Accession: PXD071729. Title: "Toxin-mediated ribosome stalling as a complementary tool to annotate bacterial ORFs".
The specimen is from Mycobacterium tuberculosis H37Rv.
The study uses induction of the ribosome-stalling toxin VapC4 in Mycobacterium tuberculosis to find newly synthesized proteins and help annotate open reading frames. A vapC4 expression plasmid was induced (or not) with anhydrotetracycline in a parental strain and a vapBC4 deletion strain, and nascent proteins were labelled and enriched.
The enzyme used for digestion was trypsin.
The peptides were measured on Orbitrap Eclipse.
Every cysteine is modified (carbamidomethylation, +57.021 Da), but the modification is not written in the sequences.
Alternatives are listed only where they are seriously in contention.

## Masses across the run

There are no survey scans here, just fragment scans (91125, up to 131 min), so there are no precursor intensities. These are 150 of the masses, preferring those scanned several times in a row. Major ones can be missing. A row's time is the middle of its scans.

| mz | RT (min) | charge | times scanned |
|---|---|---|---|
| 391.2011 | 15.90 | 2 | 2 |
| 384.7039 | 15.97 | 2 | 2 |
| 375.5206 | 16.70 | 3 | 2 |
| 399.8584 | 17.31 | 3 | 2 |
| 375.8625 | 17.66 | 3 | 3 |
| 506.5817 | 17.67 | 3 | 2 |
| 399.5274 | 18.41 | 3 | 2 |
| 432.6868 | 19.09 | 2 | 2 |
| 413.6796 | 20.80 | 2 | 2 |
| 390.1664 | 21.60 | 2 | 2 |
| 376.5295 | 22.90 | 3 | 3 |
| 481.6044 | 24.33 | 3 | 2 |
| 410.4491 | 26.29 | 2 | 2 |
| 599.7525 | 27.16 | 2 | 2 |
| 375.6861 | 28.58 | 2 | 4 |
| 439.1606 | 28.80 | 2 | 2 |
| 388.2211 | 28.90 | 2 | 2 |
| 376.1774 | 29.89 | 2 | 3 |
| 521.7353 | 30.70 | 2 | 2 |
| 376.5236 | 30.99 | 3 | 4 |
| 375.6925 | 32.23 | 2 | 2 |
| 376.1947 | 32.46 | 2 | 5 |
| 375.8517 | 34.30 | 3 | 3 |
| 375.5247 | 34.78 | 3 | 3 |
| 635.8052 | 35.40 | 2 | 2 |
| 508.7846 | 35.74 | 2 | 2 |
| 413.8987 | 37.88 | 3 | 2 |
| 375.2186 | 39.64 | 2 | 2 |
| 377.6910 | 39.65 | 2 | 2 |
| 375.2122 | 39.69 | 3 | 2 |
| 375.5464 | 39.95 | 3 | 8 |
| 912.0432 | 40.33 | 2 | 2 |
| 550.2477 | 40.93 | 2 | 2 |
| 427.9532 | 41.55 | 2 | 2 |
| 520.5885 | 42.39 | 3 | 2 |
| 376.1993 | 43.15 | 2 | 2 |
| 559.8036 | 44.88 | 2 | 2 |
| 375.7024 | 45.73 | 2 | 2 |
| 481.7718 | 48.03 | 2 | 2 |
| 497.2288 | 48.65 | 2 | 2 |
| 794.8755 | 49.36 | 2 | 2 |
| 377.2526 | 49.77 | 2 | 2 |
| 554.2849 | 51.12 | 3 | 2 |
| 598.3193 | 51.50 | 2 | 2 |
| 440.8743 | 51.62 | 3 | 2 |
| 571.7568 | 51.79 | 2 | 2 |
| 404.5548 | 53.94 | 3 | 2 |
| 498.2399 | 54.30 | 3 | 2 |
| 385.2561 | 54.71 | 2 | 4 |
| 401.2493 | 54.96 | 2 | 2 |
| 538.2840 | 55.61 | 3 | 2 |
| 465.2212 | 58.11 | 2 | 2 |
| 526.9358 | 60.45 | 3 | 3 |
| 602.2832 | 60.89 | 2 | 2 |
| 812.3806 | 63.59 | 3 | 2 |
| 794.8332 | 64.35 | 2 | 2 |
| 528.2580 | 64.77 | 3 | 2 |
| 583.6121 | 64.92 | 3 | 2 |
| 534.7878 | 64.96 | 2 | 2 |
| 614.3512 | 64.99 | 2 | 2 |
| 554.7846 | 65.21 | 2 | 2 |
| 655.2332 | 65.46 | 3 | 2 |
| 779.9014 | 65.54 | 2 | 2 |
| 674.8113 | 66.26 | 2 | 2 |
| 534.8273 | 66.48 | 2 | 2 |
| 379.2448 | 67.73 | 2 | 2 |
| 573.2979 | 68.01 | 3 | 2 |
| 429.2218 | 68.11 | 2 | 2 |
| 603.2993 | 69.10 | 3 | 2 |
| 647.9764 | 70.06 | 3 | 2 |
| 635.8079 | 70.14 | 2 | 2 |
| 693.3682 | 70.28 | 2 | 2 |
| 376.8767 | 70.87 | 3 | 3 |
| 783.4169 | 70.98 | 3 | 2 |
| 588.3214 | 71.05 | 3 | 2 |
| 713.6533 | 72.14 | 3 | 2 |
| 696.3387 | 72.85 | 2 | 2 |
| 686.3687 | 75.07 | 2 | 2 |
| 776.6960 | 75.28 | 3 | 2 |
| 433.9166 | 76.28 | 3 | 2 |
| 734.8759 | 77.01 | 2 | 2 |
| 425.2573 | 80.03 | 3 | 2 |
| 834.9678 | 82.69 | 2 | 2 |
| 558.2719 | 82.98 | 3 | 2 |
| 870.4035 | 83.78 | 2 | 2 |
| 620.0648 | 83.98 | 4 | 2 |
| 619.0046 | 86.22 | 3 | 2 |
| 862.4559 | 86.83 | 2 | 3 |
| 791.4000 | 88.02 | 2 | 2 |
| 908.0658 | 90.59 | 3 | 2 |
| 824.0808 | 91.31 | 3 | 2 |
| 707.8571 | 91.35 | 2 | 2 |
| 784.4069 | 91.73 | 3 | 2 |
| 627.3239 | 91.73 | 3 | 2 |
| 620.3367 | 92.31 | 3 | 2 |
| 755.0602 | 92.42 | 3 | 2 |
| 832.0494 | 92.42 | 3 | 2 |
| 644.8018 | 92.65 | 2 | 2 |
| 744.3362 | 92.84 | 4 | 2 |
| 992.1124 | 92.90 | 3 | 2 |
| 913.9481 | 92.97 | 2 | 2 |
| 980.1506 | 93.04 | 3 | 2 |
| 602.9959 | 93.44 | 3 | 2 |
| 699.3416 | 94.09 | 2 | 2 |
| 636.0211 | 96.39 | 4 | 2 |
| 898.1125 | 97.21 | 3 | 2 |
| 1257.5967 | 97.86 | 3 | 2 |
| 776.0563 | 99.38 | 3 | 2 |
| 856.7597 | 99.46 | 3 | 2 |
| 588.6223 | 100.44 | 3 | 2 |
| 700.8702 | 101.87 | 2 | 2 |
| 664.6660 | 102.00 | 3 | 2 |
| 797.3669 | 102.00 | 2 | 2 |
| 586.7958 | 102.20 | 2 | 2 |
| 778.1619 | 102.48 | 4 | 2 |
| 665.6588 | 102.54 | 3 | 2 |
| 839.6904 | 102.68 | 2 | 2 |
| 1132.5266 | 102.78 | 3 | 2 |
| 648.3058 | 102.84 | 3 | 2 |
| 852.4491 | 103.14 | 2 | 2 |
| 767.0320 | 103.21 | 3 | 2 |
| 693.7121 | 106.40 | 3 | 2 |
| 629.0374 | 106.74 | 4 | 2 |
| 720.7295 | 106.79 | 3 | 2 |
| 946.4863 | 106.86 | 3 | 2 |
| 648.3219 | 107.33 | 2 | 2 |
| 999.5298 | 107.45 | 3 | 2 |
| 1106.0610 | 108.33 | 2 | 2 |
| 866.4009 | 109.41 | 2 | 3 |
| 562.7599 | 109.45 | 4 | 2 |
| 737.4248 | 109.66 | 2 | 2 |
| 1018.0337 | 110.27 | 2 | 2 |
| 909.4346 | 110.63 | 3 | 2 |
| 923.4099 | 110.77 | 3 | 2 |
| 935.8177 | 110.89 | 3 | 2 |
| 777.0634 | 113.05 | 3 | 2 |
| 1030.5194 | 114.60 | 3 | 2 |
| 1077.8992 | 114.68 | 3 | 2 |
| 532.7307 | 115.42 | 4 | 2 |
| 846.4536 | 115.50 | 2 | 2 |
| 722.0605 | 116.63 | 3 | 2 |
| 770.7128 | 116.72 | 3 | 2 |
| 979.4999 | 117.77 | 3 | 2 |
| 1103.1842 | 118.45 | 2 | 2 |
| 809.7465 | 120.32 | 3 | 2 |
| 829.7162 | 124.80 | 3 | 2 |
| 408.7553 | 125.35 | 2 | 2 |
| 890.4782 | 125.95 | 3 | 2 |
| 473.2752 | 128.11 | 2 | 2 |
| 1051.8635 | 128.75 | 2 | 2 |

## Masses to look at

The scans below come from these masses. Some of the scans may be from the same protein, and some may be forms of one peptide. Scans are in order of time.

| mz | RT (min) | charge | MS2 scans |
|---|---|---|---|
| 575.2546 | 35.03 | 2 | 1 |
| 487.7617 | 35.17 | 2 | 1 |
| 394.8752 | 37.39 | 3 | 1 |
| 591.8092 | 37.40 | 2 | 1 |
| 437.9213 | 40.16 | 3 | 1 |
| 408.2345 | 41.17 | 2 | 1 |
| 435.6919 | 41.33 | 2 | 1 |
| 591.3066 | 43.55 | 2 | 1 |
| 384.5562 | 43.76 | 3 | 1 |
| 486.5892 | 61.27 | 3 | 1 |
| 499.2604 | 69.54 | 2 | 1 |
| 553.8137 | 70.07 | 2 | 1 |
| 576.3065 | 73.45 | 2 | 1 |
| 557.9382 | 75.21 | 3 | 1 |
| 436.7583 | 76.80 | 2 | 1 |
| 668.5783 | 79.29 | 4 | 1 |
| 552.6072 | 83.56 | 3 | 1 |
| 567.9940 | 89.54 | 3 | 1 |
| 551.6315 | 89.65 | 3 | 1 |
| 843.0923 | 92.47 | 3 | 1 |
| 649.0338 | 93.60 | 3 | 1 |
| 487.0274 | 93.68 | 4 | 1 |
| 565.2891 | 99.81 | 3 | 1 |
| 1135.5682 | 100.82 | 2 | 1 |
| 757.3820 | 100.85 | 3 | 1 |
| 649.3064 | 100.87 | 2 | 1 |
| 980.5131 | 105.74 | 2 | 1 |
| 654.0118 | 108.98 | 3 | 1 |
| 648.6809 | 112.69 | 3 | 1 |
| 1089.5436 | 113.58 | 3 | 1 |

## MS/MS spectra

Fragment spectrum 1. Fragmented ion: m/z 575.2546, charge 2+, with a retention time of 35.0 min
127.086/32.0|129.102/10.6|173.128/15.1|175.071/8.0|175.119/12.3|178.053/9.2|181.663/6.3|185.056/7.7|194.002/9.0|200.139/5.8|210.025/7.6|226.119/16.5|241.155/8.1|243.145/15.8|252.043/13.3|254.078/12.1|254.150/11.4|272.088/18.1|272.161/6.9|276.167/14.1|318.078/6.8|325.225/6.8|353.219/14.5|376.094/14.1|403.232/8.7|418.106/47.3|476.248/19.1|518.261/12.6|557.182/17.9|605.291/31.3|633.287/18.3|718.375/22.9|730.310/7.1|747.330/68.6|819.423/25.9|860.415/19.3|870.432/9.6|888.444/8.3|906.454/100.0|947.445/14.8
What each peak is:
a2 175.071
y1 175.119
b2-H2O 185.056
b3-H2O 272.088
y3 403.232
y4 518.261
y5 633.287
y6-NH3 730.310
y6 747.330
y7 860.415
y8 947.445
Likeliest peptide: DSSINDDVER (99%)
Protein: UvrABC system protein B (uvrB, P9WFC7)

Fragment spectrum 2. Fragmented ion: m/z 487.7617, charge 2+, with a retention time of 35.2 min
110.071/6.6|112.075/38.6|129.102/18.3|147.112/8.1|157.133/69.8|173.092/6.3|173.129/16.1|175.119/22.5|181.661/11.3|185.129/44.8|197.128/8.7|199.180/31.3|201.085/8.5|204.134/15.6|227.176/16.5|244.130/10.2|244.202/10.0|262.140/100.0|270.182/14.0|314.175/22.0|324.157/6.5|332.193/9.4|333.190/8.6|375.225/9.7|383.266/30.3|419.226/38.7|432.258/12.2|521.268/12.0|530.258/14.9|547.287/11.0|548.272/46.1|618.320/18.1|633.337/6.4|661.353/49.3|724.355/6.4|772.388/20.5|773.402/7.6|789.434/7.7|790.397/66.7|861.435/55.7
What each peak is:
y1-H2O 129.102
y1 147.112
a2 157.133
b2 185.129
y2 204.134
b3 314.175
y3 332.193
y4 419.226
y5-H2O 530.258
y5 548.272
y6 661.353
y7-H2O 772.388
y7 790.397
y8 861.435
Likeliest peptide: LAELESQGK (99%)
Protein: UvrABC system protein B (uvrB, P9WFC7)

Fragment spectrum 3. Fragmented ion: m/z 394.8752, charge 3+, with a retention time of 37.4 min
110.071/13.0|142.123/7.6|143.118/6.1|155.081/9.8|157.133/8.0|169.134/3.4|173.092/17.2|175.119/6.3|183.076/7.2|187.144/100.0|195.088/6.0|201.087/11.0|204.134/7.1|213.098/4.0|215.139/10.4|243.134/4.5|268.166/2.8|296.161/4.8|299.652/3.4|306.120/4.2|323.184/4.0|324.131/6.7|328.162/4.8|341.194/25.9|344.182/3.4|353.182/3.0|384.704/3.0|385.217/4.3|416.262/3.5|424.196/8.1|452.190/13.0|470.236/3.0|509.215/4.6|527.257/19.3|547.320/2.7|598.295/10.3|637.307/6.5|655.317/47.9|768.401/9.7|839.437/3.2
What each peak is:
Imm-H 110.071
internal EA-CO 173.092
internal EA-H2O 183.076
a2 187.144
internal HG 195.088
internal EA 201.087
y2 204.134
b2 215.139
internal IE 243.134
y6(2+) 299.652
internal GEH-H2O 306.120
y3-H2O 323.184
internal GEH 324.131
y7(2+) 328.162
y3 341.194
b3 344.182
y8(2+) 384.704
y4 470.236
y5 527.257
y6 598.295
y7-H2O 637.307
y7 655.317
y8 768.401
y9 839.437
Likeliest peptide: TIEALGAGEHGK (99%)
Protein: Fructose-bisphosphate aldolase (fba, P9WQA3)

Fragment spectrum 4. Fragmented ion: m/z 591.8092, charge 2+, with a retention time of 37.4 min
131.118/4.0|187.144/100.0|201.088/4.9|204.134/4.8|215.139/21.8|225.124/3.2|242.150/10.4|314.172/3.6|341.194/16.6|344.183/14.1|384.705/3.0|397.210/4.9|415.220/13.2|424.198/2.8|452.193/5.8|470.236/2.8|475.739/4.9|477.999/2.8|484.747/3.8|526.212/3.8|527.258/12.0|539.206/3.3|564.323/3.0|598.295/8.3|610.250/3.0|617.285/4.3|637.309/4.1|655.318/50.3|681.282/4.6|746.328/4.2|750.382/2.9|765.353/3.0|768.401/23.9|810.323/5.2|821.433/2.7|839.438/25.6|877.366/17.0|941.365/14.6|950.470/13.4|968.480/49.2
The same neutral mass as scan 3, at another charge and at about the same time. The peaks in common include scan 3's y3, y4, y5, y6, y7, y8, y8(2+) and y9.
What each peak is:
a2 187.144
internal EA 201.088
y2 204.134
b2 215.139
internal IEA 314.172
y3 341.194
b3 344.183
y8(2+) 384.705
b4-H2O 397.210
b4 415.220
y4 470.236
y10-H2O(2+) 475.739
y10(2+) 484.747
y5 527.258
y6 598.295
y7-H2O 637.309
y7 655.318
y8 768.401
y9-H2O 821.433
y9 839.438
y10-H2O 950.470
y10 968.480
Likeliest peptide: TIEALGAGEHGK (99%)
Protein: Fructose-bisphosphate aldolase (fba, P9WQA3)
Likely co-fragmented peptide: IQMEAAGM(+15.99)CR/2 at m/z 591.76, with b2 242.150, y4 539.206, y6 681.282, y7 810.323, y8 941.365

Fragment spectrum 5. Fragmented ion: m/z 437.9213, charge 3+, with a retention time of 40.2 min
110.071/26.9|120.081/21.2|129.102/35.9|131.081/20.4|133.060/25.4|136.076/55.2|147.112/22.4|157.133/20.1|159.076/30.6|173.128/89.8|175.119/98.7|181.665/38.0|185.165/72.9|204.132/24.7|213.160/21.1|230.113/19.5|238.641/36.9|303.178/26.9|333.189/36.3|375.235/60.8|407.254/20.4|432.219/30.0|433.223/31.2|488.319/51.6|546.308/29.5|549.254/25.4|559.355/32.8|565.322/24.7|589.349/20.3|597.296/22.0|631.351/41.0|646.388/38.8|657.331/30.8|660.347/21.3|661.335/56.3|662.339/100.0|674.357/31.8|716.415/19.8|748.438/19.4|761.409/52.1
What each peak is:
Imm-H 110.071
y1 175.119
b3(2+) 204.132
b4-H2O(2+) 238.641
y3 375.235
b3 407.254
y4 488.319
y5 559.355
b5 565.322
y6 646.388
Likeliest peptide: LRHSATSALLSR (99%)
Protein: UvrABC system protein B (uvrB, P9WFC7)

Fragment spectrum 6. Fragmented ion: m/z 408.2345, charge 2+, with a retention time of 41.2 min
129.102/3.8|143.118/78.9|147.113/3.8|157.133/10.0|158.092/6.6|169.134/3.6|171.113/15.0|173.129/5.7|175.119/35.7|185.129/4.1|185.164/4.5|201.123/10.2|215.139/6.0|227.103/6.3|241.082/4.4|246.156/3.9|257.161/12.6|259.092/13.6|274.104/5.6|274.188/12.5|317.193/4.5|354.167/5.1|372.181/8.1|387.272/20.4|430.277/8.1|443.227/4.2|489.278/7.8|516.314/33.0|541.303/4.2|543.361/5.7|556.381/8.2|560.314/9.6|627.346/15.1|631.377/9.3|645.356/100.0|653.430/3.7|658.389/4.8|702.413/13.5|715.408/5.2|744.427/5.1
What each peak is:
a2 143.118
y1-NH3 158.092
b2 171.113
y1 175.119
internal EE-H2O 241.082
y2-NH3 257.161
internal EE 259.092
y2 274.188
y3 387.272
y4 516.314
y5-H2O 627.346
y5 645.356
y6 744.427
Likeliest peptide: AVEEIVR (98%)
Protein: UvrABC system protein B (uvrB, P9WFC7) (or a close relative)

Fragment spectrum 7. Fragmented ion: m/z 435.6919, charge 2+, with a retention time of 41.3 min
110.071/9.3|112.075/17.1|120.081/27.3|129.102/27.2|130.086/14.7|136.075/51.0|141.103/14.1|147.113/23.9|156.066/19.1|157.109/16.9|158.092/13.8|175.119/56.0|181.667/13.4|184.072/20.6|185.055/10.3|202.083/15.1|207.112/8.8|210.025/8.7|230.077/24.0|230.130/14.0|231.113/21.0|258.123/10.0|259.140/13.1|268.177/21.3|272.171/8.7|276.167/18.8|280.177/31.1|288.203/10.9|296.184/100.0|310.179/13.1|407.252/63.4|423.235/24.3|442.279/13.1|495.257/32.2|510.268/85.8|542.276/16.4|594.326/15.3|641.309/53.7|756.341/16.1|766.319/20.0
What each peak is:
Imm-F 120.081
y1-H2O 157.109
y1-NH3 158.092
y1 175.119
a2 202.083
b2 230.077
y2-NH3 259.140
y2 276.167
y3 423.235
y4 510.268
y5 641.309
y6 756.341
Likeliest peptide: NDMSFTR (99%)
Protein: UvrABC system protein B (uvrB, P9WFC7)

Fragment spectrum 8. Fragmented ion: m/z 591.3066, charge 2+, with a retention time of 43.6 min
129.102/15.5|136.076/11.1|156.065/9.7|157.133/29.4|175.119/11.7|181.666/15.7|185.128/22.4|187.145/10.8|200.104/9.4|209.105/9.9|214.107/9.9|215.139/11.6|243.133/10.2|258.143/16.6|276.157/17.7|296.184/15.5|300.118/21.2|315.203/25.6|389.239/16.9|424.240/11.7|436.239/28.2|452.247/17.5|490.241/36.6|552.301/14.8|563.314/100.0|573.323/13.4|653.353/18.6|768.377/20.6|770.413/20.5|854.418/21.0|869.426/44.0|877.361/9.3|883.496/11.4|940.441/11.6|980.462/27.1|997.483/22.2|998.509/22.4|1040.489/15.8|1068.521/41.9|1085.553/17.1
What each peak is:
y1-H2O 129.102
Imm-Y 136.076
a2 157.133
b2 185.128
internal AQ 200.104
internal IE-CO 215.139
internal IE 243.133
y2-H2O 258.143
y2 276.157
y3 389.239
y8-H2O(2+) 490.241
y4 552.301
y5 653.353
y6 768.377
y7 869.426
y8-NH3 980.462
y8 997.483
y9 1068.521
Likeliest peptide: IAQTDTYIEK (99%)
Protein: UvrABC system protein B (uvrB, P9WFC7)

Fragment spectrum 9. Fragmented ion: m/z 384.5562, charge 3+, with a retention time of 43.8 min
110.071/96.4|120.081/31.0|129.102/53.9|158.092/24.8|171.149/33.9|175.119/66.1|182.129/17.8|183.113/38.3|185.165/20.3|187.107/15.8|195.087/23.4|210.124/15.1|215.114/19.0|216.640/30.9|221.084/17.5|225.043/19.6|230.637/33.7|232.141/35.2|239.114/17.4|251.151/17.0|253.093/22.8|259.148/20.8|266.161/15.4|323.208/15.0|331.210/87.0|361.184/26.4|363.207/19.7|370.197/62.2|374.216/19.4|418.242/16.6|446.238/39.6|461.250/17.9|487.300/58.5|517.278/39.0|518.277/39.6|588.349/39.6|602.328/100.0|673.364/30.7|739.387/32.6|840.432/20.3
What each peak is:
Imm-H 110.071
y1-NH3 158.092
a2 171.149
y1 175.119
internal TH 239.114
internal HD 253.093
y6(2+) 370.197
y3 374.216
y4 487.300
y5 602.328
y6 739.387
y7 840.432
Likeliest peptide: VVLTHDIAQR (99%)
Protein: Protein PhoH2 (phoH2, O53443)
Likely co-fragmented peptide: QVIHGVADVGR/3 at m/z 384.22, with y2 232.141, y3 331.210, y4 446.238, y5 517.278, y7 673.364

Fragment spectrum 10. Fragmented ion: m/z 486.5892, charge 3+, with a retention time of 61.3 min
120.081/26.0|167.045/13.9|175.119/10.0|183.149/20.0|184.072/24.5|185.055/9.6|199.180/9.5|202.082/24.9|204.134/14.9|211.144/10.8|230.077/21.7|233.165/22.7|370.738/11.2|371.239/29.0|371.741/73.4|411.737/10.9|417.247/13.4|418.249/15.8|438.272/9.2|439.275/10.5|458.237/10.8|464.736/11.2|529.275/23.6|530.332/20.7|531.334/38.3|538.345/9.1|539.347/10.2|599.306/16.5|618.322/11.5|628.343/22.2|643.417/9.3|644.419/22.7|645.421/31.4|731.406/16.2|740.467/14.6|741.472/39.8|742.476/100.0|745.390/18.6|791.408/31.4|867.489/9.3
What each peak is:
Imm-F 120.081
y1 175.119
a2 233.165
y4 458.237
y8(2+) 464.736
y5 529.275
y11(2+) 599.306
y6 628.343
y7 791.408
Likeliest peptide: IFPATHYVAGPER (99%)
Protein: UvrABC system protein B (uvrB, P9WFC7)
Likely co-fragmented peptide: NDPLLNVGK/2 at m/z 485.27, with y2 204.134, b2 230.077, y4 417.247, y5 530.332, y6 643.417, y7 740.467

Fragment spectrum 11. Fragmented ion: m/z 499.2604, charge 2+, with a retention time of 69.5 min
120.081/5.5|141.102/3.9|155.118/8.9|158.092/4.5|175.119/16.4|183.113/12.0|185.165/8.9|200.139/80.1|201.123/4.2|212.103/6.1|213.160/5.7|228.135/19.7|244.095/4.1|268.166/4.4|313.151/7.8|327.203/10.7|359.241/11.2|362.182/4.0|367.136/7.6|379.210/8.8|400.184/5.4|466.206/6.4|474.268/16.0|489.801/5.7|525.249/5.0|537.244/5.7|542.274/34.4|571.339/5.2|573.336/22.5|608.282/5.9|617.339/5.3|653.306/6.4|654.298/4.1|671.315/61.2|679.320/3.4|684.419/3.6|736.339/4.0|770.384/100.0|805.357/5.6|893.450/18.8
What each peak is:
Imm-F 120.081
y1-NH3 158.092
y1 175.119
internal LV-CO 185.165
a2 200.139
internal LV 213.160
b2 228.135
b3 327.203
y3-NH3 362.182
y3 379.210
y4-NH3 525.249
y4 542.274
y5-H2O 653.306
y5 671.315
y6 770.384
Likeliest peptide: NLVEYGFR (99%)
Protein: UvrABC system protein B (uvrB, P9WFC7)
Likely co-fragmented peptide: DNHVAAAGSVVDALR/3 at m/z 498.93, with y3 359.241, b3 367.136, b4 466.206, y4 474.268, b5 537.244, y5 573.336, b6 608.282, b7 679.320, b8 736.339

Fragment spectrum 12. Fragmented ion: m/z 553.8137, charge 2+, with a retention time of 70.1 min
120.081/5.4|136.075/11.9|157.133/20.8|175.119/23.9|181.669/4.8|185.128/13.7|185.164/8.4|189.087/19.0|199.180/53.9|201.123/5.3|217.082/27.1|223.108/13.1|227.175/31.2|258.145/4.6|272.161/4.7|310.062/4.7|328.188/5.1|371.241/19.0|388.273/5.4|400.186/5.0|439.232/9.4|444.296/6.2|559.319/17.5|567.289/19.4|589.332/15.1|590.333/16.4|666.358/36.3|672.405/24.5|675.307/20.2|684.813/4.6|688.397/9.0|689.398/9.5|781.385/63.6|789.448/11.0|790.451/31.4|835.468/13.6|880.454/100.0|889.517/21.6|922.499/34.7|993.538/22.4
What each peak is:
Imm-Y 136.075
y1 175.119
a2 199.180
b2 227.175
internal LVD 328.188
y3 439.232
y4 567.289
y5 666.358
y6 781.385
y7 880.454
y8 993.538
Likeliest peptide: LLVDVQYTR (99%)
Protein: UvrABC system protein B (uvrB, P9WFC7)

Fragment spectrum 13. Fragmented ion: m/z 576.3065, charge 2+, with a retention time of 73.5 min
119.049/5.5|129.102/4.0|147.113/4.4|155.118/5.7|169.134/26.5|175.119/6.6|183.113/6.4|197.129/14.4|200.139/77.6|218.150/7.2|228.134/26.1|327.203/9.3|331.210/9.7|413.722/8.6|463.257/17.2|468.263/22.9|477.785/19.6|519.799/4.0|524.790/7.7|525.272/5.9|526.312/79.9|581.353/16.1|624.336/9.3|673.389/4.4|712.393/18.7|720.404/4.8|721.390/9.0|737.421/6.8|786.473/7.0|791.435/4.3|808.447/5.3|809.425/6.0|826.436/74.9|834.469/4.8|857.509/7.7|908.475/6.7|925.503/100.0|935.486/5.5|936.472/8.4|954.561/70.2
What each peak is:
y1 175.119
y5 720.404
y6 791.435
Likeliest peptide: SATTAW(+3.99)LIER (35%)
Protein: UvrABC system protein B (uvrB, P9WFC7), if the peptide is right

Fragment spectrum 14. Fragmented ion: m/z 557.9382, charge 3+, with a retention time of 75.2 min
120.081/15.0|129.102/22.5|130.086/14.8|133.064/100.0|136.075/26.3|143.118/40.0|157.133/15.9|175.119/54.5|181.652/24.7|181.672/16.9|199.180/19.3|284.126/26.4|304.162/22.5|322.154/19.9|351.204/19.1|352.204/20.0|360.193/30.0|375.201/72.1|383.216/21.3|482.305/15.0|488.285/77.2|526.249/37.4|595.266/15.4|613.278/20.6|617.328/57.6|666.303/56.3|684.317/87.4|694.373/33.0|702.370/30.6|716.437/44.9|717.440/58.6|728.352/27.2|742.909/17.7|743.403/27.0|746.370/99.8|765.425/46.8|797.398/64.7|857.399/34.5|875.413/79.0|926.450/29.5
What each peak is:
y1 175.119
y2 304.162
y3 375.201
y4 488.285
b5 526.249
b6-H2O 595.266
b6 613.278
y5 617.328
b7-H2O 666.303
b7 684.317
y6-H2O 728.352
y6 746.370
b8 797.398
y7-H2O 857.399
y7 875.413
b9 926.450
Likeliest peptide: M(+15.99)AHAVSAIEEELAER (99%)
Protein: UvrABC system protein B (uvrB, P9WFC7)

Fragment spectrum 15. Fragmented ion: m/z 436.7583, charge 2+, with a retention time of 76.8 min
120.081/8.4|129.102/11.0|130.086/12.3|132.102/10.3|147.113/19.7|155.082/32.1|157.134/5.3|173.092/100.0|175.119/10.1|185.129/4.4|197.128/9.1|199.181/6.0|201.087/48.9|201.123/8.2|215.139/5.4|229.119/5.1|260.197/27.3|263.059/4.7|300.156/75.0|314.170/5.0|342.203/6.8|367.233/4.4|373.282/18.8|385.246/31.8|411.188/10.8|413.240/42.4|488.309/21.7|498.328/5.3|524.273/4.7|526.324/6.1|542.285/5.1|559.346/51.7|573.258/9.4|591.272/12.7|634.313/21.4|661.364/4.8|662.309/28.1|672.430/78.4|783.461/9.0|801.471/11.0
What each peak is:
y1-H2O 129.102
y1-NH3 130.086
y1 147.113
internal LA-CO 157.134
a2 173.092
internal LA 185.129
b2 201.087
internal DL-CO 201.123
internal DL 229.119
y2 260.197
internal LAD 300.156
b3 314.170
internal DLI 342.203
y3 373.282
internal LADL 413.240
y4 488.309
y5 559.346
y6 672.430
y7-H2O 783.461
y7 801.471
Likeliest peptide: AELADLIK (99%)
Protein: UvrABC system protein B (uvrB, P9WFC7)

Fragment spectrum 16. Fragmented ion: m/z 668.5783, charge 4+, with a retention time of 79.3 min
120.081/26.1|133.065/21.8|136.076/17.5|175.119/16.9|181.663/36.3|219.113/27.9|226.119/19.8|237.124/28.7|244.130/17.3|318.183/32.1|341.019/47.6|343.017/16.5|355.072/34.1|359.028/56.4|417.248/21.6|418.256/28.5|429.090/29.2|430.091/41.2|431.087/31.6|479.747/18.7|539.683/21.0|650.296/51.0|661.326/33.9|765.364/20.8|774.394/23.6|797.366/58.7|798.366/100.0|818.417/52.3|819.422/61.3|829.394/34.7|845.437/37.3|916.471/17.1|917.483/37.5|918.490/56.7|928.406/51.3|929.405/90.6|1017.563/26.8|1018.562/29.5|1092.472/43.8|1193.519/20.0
What each peak is:
Imm-F 120.081
y1 175.119
y3 417.248
y5 661.326
b16(2+) 765.364
y6 774.394
b17(2+) 829.394
y7 845.437
y8 916.471
Likeliest peptide: AGGHFEVVSPHAPAGDQPAAIDELER selected as M+1 (90%)
Protein: UvrABC system protein B (uvrB, P9WFC7)

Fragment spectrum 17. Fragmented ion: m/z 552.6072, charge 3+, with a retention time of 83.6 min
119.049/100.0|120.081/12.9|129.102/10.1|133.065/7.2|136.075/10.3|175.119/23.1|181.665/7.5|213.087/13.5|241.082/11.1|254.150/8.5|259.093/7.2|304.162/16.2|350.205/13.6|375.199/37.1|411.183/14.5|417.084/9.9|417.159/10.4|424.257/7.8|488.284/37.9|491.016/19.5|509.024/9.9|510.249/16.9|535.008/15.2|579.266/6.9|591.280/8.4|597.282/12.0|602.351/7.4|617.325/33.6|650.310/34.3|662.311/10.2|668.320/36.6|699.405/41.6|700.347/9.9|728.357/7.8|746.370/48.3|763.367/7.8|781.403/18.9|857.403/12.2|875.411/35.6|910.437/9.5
Relative to scan 14, this peptide measures about 15.99 Da lighter. The peaks in common include that scan's y1, y2, y3, y4, y5, y6 and y7. Moved by the same mass: that scan's b5 to 510.249, b6 to 597.282, b7 to 668.320, b8 to 781.403.
What each peak is:
y1 175.119
internal EE-H2O 241.082
internal EE 259.093
y2 304.162
y3 375.199
b4 411.183
y4 488.284
b5 510.249
b6-H2O 579.266
b6 597.282
y5 617.325
b7-H2O 650.310
b7 668.320
y6-H2O 728.357
y6 746.370
b8 781.403
y7-H2O 857.403
y7 875.411
Likeliest peptide: MAHAVSAIEEELAER (99%)
Protein: UvrABC system protein B (uvrB, P9WFC7)

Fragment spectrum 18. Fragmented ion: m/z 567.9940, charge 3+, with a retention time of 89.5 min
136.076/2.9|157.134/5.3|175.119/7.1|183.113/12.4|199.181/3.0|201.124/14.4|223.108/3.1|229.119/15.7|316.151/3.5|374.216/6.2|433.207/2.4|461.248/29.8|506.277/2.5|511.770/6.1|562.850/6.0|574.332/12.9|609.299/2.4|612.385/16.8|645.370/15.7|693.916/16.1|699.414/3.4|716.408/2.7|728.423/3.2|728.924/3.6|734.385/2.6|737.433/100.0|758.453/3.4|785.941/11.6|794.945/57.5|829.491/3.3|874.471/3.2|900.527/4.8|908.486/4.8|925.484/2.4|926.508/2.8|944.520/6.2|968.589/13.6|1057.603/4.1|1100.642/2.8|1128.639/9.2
What each peak is:
Imm-Y 136.076
y1 175.119
a2 201.124
b2 229.119
b3 316.151
y3 374.216
y4 461.248
internal SYVR 506.277
y10(2+) 562.850
y5 574.332
y11(2+) 612.385
y6 645.370
y12(2+) 693.916
y13-H2O(2+) 728.423
y13-NH3(2+) 728.924
b6 734.385
y13(2+) 737.433
y7 758.453
y14-H2O(2+) 785.941
y14(2+) 794.945
b8-H2O 926.508
b8 944.520
y9 968.589
b9 1057.603
a10 1100.642
b10 1128.639
Likeliest peptide: LDSYVRPLLAISAQR (99%)
Protein: Fructose-bisphosphate aldolase (fba, P9WQA3)

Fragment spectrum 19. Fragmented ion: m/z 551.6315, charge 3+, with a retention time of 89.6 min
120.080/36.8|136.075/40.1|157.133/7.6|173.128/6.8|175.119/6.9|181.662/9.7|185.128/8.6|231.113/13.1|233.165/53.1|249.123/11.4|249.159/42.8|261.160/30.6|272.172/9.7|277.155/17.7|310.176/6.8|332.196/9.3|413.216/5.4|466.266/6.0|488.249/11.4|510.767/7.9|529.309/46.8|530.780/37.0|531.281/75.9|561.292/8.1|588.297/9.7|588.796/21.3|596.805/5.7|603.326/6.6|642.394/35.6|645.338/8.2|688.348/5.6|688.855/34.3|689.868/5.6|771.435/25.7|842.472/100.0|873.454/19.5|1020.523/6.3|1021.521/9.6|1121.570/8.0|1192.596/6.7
What each peak is:
Imm-F 120.080
Imm-Y 136.075
a2 249.159
b2 277.155
y2 310.176
y4 466.266
y9(2+) 510.767
y10(2+) 561.292
y11-NH3(2+) 588.297
y11(2+) 596.805
y5 603.326
y8 873.454
y9 1020.523
y10 1121.570
y11 1192.596
Likeliest peptide: YLLAATFGNVHGVYK (99%)
Protein: Fructose-bisphosphate aldolase (fba, P9WQA3)

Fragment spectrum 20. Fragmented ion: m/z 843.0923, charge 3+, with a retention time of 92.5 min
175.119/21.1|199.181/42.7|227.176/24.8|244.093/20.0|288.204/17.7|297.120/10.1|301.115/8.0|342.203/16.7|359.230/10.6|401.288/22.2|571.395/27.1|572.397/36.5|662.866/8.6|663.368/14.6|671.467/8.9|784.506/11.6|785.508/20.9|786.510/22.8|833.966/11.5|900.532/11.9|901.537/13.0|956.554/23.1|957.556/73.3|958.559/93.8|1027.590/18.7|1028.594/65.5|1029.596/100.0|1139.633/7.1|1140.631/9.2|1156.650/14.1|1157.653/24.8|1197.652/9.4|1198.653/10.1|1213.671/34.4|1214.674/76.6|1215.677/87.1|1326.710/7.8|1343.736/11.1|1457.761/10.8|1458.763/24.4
What each peak is: none
Likeliest peptide: no peptide assigned

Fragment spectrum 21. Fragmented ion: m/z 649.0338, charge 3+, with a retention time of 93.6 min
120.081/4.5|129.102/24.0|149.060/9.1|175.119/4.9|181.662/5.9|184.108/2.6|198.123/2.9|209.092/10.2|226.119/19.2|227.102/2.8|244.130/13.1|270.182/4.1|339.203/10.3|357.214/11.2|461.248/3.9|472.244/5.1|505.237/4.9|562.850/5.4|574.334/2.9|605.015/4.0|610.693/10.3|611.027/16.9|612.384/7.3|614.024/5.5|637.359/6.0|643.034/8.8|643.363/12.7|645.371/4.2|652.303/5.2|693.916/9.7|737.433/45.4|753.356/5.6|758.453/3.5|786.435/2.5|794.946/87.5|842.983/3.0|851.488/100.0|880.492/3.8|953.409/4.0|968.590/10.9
Relative to scan 18, this peptide measures about 243.12 Da heavier. Shared peaks include scan 18's y6, y7, y9, y10(2+), y11(2+), y12(2+), y13(2+) and y14(2+). Moved by the same mass: that scan's b2 to 472.244 (b4 here).
What each peak is:
y1 175.119
b2-H2O 226.119
b2-NH3 227.102
b2 244.130
b3-H2O 339.203
b3 357.214
y4 461.248
b4 472.244
y10(2+) 562.850
y5 574.334
y16(3+) 610.693
y16(3+)+i 611.027
y11(2+) 612.384
prec-H2O(3+) 643.034
prec-NH3(3+) 643.363
y6 645.371
y12(2+) 693.916
y13(2+) 737.433
y7 758.453
y14(2+) 794.946
y15-NH3(2+) 842.983
y15(2+) 851.488
y9 968.590
Likeliest peptide: DKLDSYVRPLLAISAQR (99%)
Protein: Fructose-bisphosphate aldolase (fba, P9WQA3)

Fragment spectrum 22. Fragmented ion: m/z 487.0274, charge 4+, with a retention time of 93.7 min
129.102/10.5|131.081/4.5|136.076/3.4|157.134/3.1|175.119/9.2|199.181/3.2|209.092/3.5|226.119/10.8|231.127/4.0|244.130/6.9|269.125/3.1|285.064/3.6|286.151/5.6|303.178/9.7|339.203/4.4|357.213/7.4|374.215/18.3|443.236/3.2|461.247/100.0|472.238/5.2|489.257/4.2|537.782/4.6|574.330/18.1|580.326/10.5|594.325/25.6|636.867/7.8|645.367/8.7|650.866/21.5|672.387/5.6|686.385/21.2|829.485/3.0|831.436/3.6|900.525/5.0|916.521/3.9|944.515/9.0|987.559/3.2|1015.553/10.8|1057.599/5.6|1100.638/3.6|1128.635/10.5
The same neutral mass as scan 21, at another charge and at about the same time. The peaks in common include scan 21's b2, b3, b4, y1, y4, y5 and y6.
What each peak is:
Imm-Y 136.076
y1 175.119
b2-H2O 226.119
y4(2+) 231.127
b2 244.130
y2-NH3 286.151
y2 303.178
b3-H2O 339.203
b3 357.213
y3 374.215
y4-H2O 443.236
y4 461.247
b4 472.238
b8(2+) 489.257
b9(2+) 537.782
y5 574.330
b10(2+) 594.325
y6 645.367
b11(2+) 650.866
b12(2+) 686.385
Likeliest peptide: DKLDSYVRPLLAISAQR (99%)
Protein: Fructose-bisphosphate aldolase (fba, P9WQA3)

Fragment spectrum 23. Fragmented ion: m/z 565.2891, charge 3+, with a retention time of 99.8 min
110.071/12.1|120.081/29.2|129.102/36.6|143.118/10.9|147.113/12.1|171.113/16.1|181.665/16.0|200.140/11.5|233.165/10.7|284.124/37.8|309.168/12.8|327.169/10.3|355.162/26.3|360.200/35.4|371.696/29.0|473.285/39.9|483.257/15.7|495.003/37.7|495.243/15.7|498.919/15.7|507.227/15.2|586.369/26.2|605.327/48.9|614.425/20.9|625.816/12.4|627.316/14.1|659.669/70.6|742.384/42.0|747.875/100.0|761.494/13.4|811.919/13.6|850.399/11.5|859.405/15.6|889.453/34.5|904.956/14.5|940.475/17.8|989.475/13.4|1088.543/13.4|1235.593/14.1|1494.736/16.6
What each peak is:
Imm-H 110.071
Imm-F 120.081
y1-H2O 129.102
y1 147.113
b2 200.140
y8(2+) 371.696
y14(3+) 498.919
internal PFDF 507.227
y7 605.327
y12(2+) 625.816
y8 742.384
y14(2+) 747.875
y15(2+) 811.919
y9 889.453
y14 1494.736
Likeliest peptide: AKPFDFVFHGGSGSLK (90%)
Protein: Fructose-bisphosphate aldolase (fba, P9WQA3)

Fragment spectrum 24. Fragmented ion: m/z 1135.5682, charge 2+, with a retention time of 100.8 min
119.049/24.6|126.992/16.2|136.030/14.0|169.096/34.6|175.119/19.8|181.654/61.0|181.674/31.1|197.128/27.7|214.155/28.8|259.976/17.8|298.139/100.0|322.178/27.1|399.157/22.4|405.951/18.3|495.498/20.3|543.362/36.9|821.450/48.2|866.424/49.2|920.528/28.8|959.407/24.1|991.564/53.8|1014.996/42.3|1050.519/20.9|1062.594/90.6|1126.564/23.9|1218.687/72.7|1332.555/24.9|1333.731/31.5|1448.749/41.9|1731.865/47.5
What each peak is:
internal PA 169.096
y1 175.119
a2 214.155
internal PAE 298.139
b3-NH3 322.178
y5 543.362
y7 821.450
y17(2+) 866.424
y8 920.528
y9 991.564
y20(2+) 1014.996
y10 1062.594
prec-H2O(2+) 1126.564
y12 1218.687
y13 1333.731
y14 1448.749
y17 1731.865
Likeliest peptide: QLPAEPADDDGVAAVYDIAIAR (99%)
Protein: Acid and phagosome regulated protein A AprA (aprA, V5QPR9)

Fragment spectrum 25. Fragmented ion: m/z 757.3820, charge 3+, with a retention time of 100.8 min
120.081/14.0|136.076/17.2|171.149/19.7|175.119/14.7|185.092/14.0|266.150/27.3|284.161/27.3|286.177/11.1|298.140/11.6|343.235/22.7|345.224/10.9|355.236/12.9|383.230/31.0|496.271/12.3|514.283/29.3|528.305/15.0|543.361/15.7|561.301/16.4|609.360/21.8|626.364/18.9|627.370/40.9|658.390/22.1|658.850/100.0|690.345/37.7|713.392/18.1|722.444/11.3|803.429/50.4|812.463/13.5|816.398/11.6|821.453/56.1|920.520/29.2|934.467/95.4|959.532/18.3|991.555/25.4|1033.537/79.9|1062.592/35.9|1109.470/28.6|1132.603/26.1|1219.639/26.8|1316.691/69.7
The same neutral mass as scan 24, in a different charge state and at about the same time. The peaks in common include that scan's y1, y5, y7, y8, y9 and y10.
What each peak is:
Imm-Y 136.076
y1 175.119
internal PAE 298.140
y5 543.361
y6 658.390
y13-NH3(2+) 658.850
b7-NH3 690.345
y7 821.453
y8 920.520
y9 991.555
y10 1062.592
b11 1109.470
y13-NH3 1316.691
Likeliest peptide: QLPAEPADDDGVAAVYDIAIAR (90%)
Protein: Acid and phagosome regulated protein A AprA (aprA, V5QPR9)
Likely co-fragmented peptide: VVPSVVMLETDLGR/2 at m/z 757.92, with y3 345.224, b4 383.230, y5 561.301, y7 803.429, y8 934.467, y9 1033.537, y10 1132.603, y11 1219.639

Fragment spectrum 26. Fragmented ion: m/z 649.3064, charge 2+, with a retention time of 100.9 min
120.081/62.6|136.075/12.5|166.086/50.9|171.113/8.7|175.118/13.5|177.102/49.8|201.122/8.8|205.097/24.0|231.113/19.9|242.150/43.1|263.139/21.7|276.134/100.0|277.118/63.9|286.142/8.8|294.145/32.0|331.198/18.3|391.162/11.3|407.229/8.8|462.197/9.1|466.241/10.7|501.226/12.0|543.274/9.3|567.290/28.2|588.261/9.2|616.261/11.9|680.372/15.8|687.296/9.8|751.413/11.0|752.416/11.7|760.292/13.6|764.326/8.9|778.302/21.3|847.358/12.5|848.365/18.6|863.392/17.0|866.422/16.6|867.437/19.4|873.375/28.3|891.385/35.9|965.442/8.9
What each peak is:
Imm-F 120.081
y1 166.086
internal GI 171.113
a2 177.102
b2 205.097
internal IQ 242.150
b3 276.134
y2-NH3 277.118
internal DGI 286.142
y2 294.145
b4 391.162
y3 407.229
b5 462.197
b9-H2O 760.292
b9 778.302
a10 863.392
b10-H2O 873.375
b10 891.385
Likeliest peptide: GFADAGSDGIIQF (99%)
Protein: Fructose-bisphosphate aldolase (fba, P9WQA3)

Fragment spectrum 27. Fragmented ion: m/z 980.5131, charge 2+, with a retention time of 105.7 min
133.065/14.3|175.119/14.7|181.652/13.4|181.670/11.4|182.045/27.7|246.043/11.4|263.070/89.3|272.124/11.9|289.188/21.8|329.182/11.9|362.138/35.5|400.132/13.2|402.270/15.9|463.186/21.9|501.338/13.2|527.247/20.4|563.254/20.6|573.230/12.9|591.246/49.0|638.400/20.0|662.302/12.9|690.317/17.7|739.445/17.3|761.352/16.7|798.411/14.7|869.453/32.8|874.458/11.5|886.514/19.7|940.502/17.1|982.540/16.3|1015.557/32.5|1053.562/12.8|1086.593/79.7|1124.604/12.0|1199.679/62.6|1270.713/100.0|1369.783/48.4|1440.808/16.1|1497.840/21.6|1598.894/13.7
What each peak is:
b2 263.070
y3 289.188
internal VTGA 329.182
b3 362.138
y4 402.270
b4 463.186
y5 501.338
b6-CH4SO 527.247
b6-H2O 573.230
b6 591.246
y6 638.400
b7 690.317
y7 739.445
b8 761.352
y8 886.514
y9 1015.557
y10 1086.593
y11 1199.679
y12 1270.713
y13 1369.783
y14 1440.808
y15 1497.840
y16 1598.894
Likeliest peptide: DM(+15.99)VTGAVALAEFTHVIAAK (99%)
Protein: Fructose-bisphosphate aldolase (fba, P9WQA3)

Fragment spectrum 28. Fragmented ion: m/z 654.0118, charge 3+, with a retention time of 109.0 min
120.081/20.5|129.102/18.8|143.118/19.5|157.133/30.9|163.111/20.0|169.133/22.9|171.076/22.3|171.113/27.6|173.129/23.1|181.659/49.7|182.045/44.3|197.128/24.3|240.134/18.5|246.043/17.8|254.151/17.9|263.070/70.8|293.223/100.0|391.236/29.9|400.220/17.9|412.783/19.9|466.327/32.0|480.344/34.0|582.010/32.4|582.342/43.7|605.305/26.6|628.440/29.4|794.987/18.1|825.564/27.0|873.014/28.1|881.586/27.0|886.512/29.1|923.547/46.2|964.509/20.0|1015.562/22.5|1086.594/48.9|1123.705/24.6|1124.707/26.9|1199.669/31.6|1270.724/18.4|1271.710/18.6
The same neutral mass as scan 27, in a different charge state, but 3 min later. Shared peaks include scan 27's b2, y8, y9, y10, y11 and y12.
What each peak is:
Imm-F 120.081
y1-H2O 129.102
b2 263.070
y8 886.512
y9 1015.562
y10 1086.594
y11 1199.669
y12 1270.724
Likeliest peptide: DM(+15.99)VTGAVALAEFTHVIAAK (90%)
Protein: Fructose-bisphosphate aldolase (fba, P9WQA3)

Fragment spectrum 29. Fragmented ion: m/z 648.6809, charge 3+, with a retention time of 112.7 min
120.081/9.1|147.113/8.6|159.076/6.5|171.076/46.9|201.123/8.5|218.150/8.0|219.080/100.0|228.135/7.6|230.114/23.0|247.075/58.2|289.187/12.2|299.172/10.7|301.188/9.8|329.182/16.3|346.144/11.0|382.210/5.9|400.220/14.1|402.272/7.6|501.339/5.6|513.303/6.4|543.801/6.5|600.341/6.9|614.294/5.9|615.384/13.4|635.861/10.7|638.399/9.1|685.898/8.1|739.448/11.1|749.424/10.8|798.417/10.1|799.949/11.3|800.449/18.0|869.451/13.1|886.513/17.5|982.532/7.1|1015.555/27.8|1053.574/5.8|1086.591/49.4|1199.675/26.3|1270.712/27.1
Against scan 27, this peptide measures about 15.99 Da lighter. Recurring here: scan 27's y5, y6, y7, y8, y9, y10, y11 and y12. Moved by the same mass: scan 27's b2 to 247.075, b3 to 346.144.
What each peak is:
Imm-F 120.081
y1 147.113
internal TG 159.076
y2-NH3 201.123
y2 218.150
a2 219.080
internal GAV 228.135
internal TGA 230.114
b2 247.075
y3 289.187
internal GAVA 299.172
internal VTGA 329.182
b3 346.144
y4 402.272
y5 501.339
y10(2+) 543.801
y11(2+) 600.341
y12(2+) 635.861
y6 638.399
y7 739.448
y15(2+) 749.424
y16(2+) 799.949
y16(2+)+i 800.449
y8 886.513
y9 1015.555
y10 1086.591
y11 1199.675
y12 1270.712
Likeliest peptide: DMVTGAVALAEFTHVIAAK (99%)
Protein: Fructose-bisphosphate aldolase (fba, P9WQA3)

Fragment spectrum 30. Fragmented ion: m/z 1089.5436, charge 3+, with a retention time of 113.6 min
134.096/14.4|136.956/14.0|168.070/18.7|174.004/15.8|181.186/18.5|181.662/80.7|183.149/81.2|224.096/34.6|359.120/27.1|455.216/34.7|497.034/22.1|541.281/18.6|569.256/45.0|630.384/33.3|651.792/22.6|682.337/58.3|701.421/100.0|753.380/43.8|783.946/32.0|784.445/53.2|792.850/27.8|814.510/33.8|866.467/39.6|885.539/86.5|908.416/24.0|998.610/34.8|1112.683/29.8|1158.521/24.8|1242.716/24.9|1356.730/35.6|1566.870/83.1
What each peak is:
internal DEN 359.120
internal PIDE 455.216
internal PIDEN 569.256
y5 630.384
internal PIDENL 682.337
y6 701.421
y14(2+) 783.946
y14(2+)+i 784.445
y7 814.510
y8 885.539
y9 998.610
y10 1112.683
y12 1356.730
y14 1566.870
Likeliest peptide: GGNPLFQSHM(+15.99)WDGSAVPIDENLAIAQELLK (90%)
Protein: Fructose-bisphosphate aldolase (fba, P9WQA3)

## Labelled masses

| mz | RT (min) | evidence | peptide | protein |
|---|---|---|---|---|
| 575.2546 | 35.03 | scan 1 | DSSINDDVER | uvrB |
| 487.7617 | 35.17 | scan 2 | LAELESQGK | uvrB |
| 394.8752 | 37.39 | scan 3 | TIEALGAGEHGK | fba |
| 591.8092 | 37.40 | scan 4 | TIEALGAGEHGK | fba |
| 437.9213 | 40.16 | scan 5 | LRHSATSALLSR | uvrB |
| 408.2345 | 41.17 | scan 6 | AVEEIVR | uvrB (or a close relative) |
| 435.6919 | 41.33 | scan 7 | NDMSFTR | uvrB |
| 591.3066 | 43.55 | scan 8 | IAQTDTYIEK | uvrB |
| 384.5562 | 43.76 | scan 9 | VVLTHDIAQR | phoH2 |
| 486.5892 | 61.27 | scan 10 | IFPATHYVAGPER | uvrB |
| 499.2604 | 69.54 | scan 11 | NLVEYGFR | uvrB |
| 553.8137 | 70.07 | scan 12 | LLVDVQYTR | uvrB |
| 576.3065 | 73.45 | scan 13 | SATTAW(+3.99)LIER (only a guess) | uvrB, if the peptide is right |
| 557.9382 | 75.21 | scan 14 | M(+15.99)AHAVSAIEEELAER | uvrB |
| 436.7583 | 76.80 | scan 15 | AELADLIK | uvrB |
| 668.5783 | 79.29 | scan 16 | AGGHFEVVSPHAPAGDQPAAIDELER selected as M+1 | uvrB |
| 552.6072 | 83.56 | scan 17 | MAHAVSAIEEELAER | uvrB |
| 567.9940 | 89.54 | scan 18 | LDSYVRPLLAISAQR | fba |
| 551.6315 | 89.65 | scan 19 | YLLAATFGNVHGVYK | fba |
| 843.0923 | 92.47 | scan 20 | not assigned | - |
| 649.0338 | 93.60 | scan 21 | DKLDSYVRPLLAISAQR | fba |
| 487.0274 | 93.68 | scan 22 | DKLDSYVRPLLAISAQR | fba |
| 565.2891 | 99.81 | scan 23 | AKPFDFVFHGGSGSLK | fba |
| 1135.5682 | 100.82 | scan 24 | QLPAEPADDDGVAAVYDIAIAR | aprA |
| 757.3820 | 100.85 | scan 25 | QLPAEPADDDGVAAVYDIAIAR | aprA |
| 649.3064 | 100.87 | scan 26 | GFADAGSDGIIQF | fba |
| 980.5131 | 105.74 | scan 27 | DM(+15.99)VTGAVALAEFTHVIAAK | fba |
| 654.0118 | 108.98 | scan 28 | DM(+15.99)VTGAVALAEFTHVIAAK | fba |
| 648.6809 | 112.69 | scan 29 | DMVTGAVALAEFTHVIAAK | fba |
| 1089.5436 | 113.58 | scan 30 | GGNPLFQSHM(+15.99)WDGSAVPIDENLAIAQELLK | fba |

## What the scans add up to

- Scans 1, 2, 5, 6, 7, 8, 10, 11, 12, 14, 15, 16 and 17: 12 peptides of UvrABC system protein B (uvrB, P9WFC7). These scans cover residues 17-49, 125-156, 198-213, 265-301, 382-389 and 671-678 of its 719 residues. 1 of the peptides could also come from a close relative. Scan 13 may belong here too.
- Scans 3, 4, 18, 19, 21, 22, 23, 26, 27, 28, 29 and 30: 8 peptides of Fructose-bisphosphate aldolase (fba, P9WQA3). These scans cover residues 40-52, 67-85, 100-116, 120-149, 190-216 and 244-259 of its 344 residues.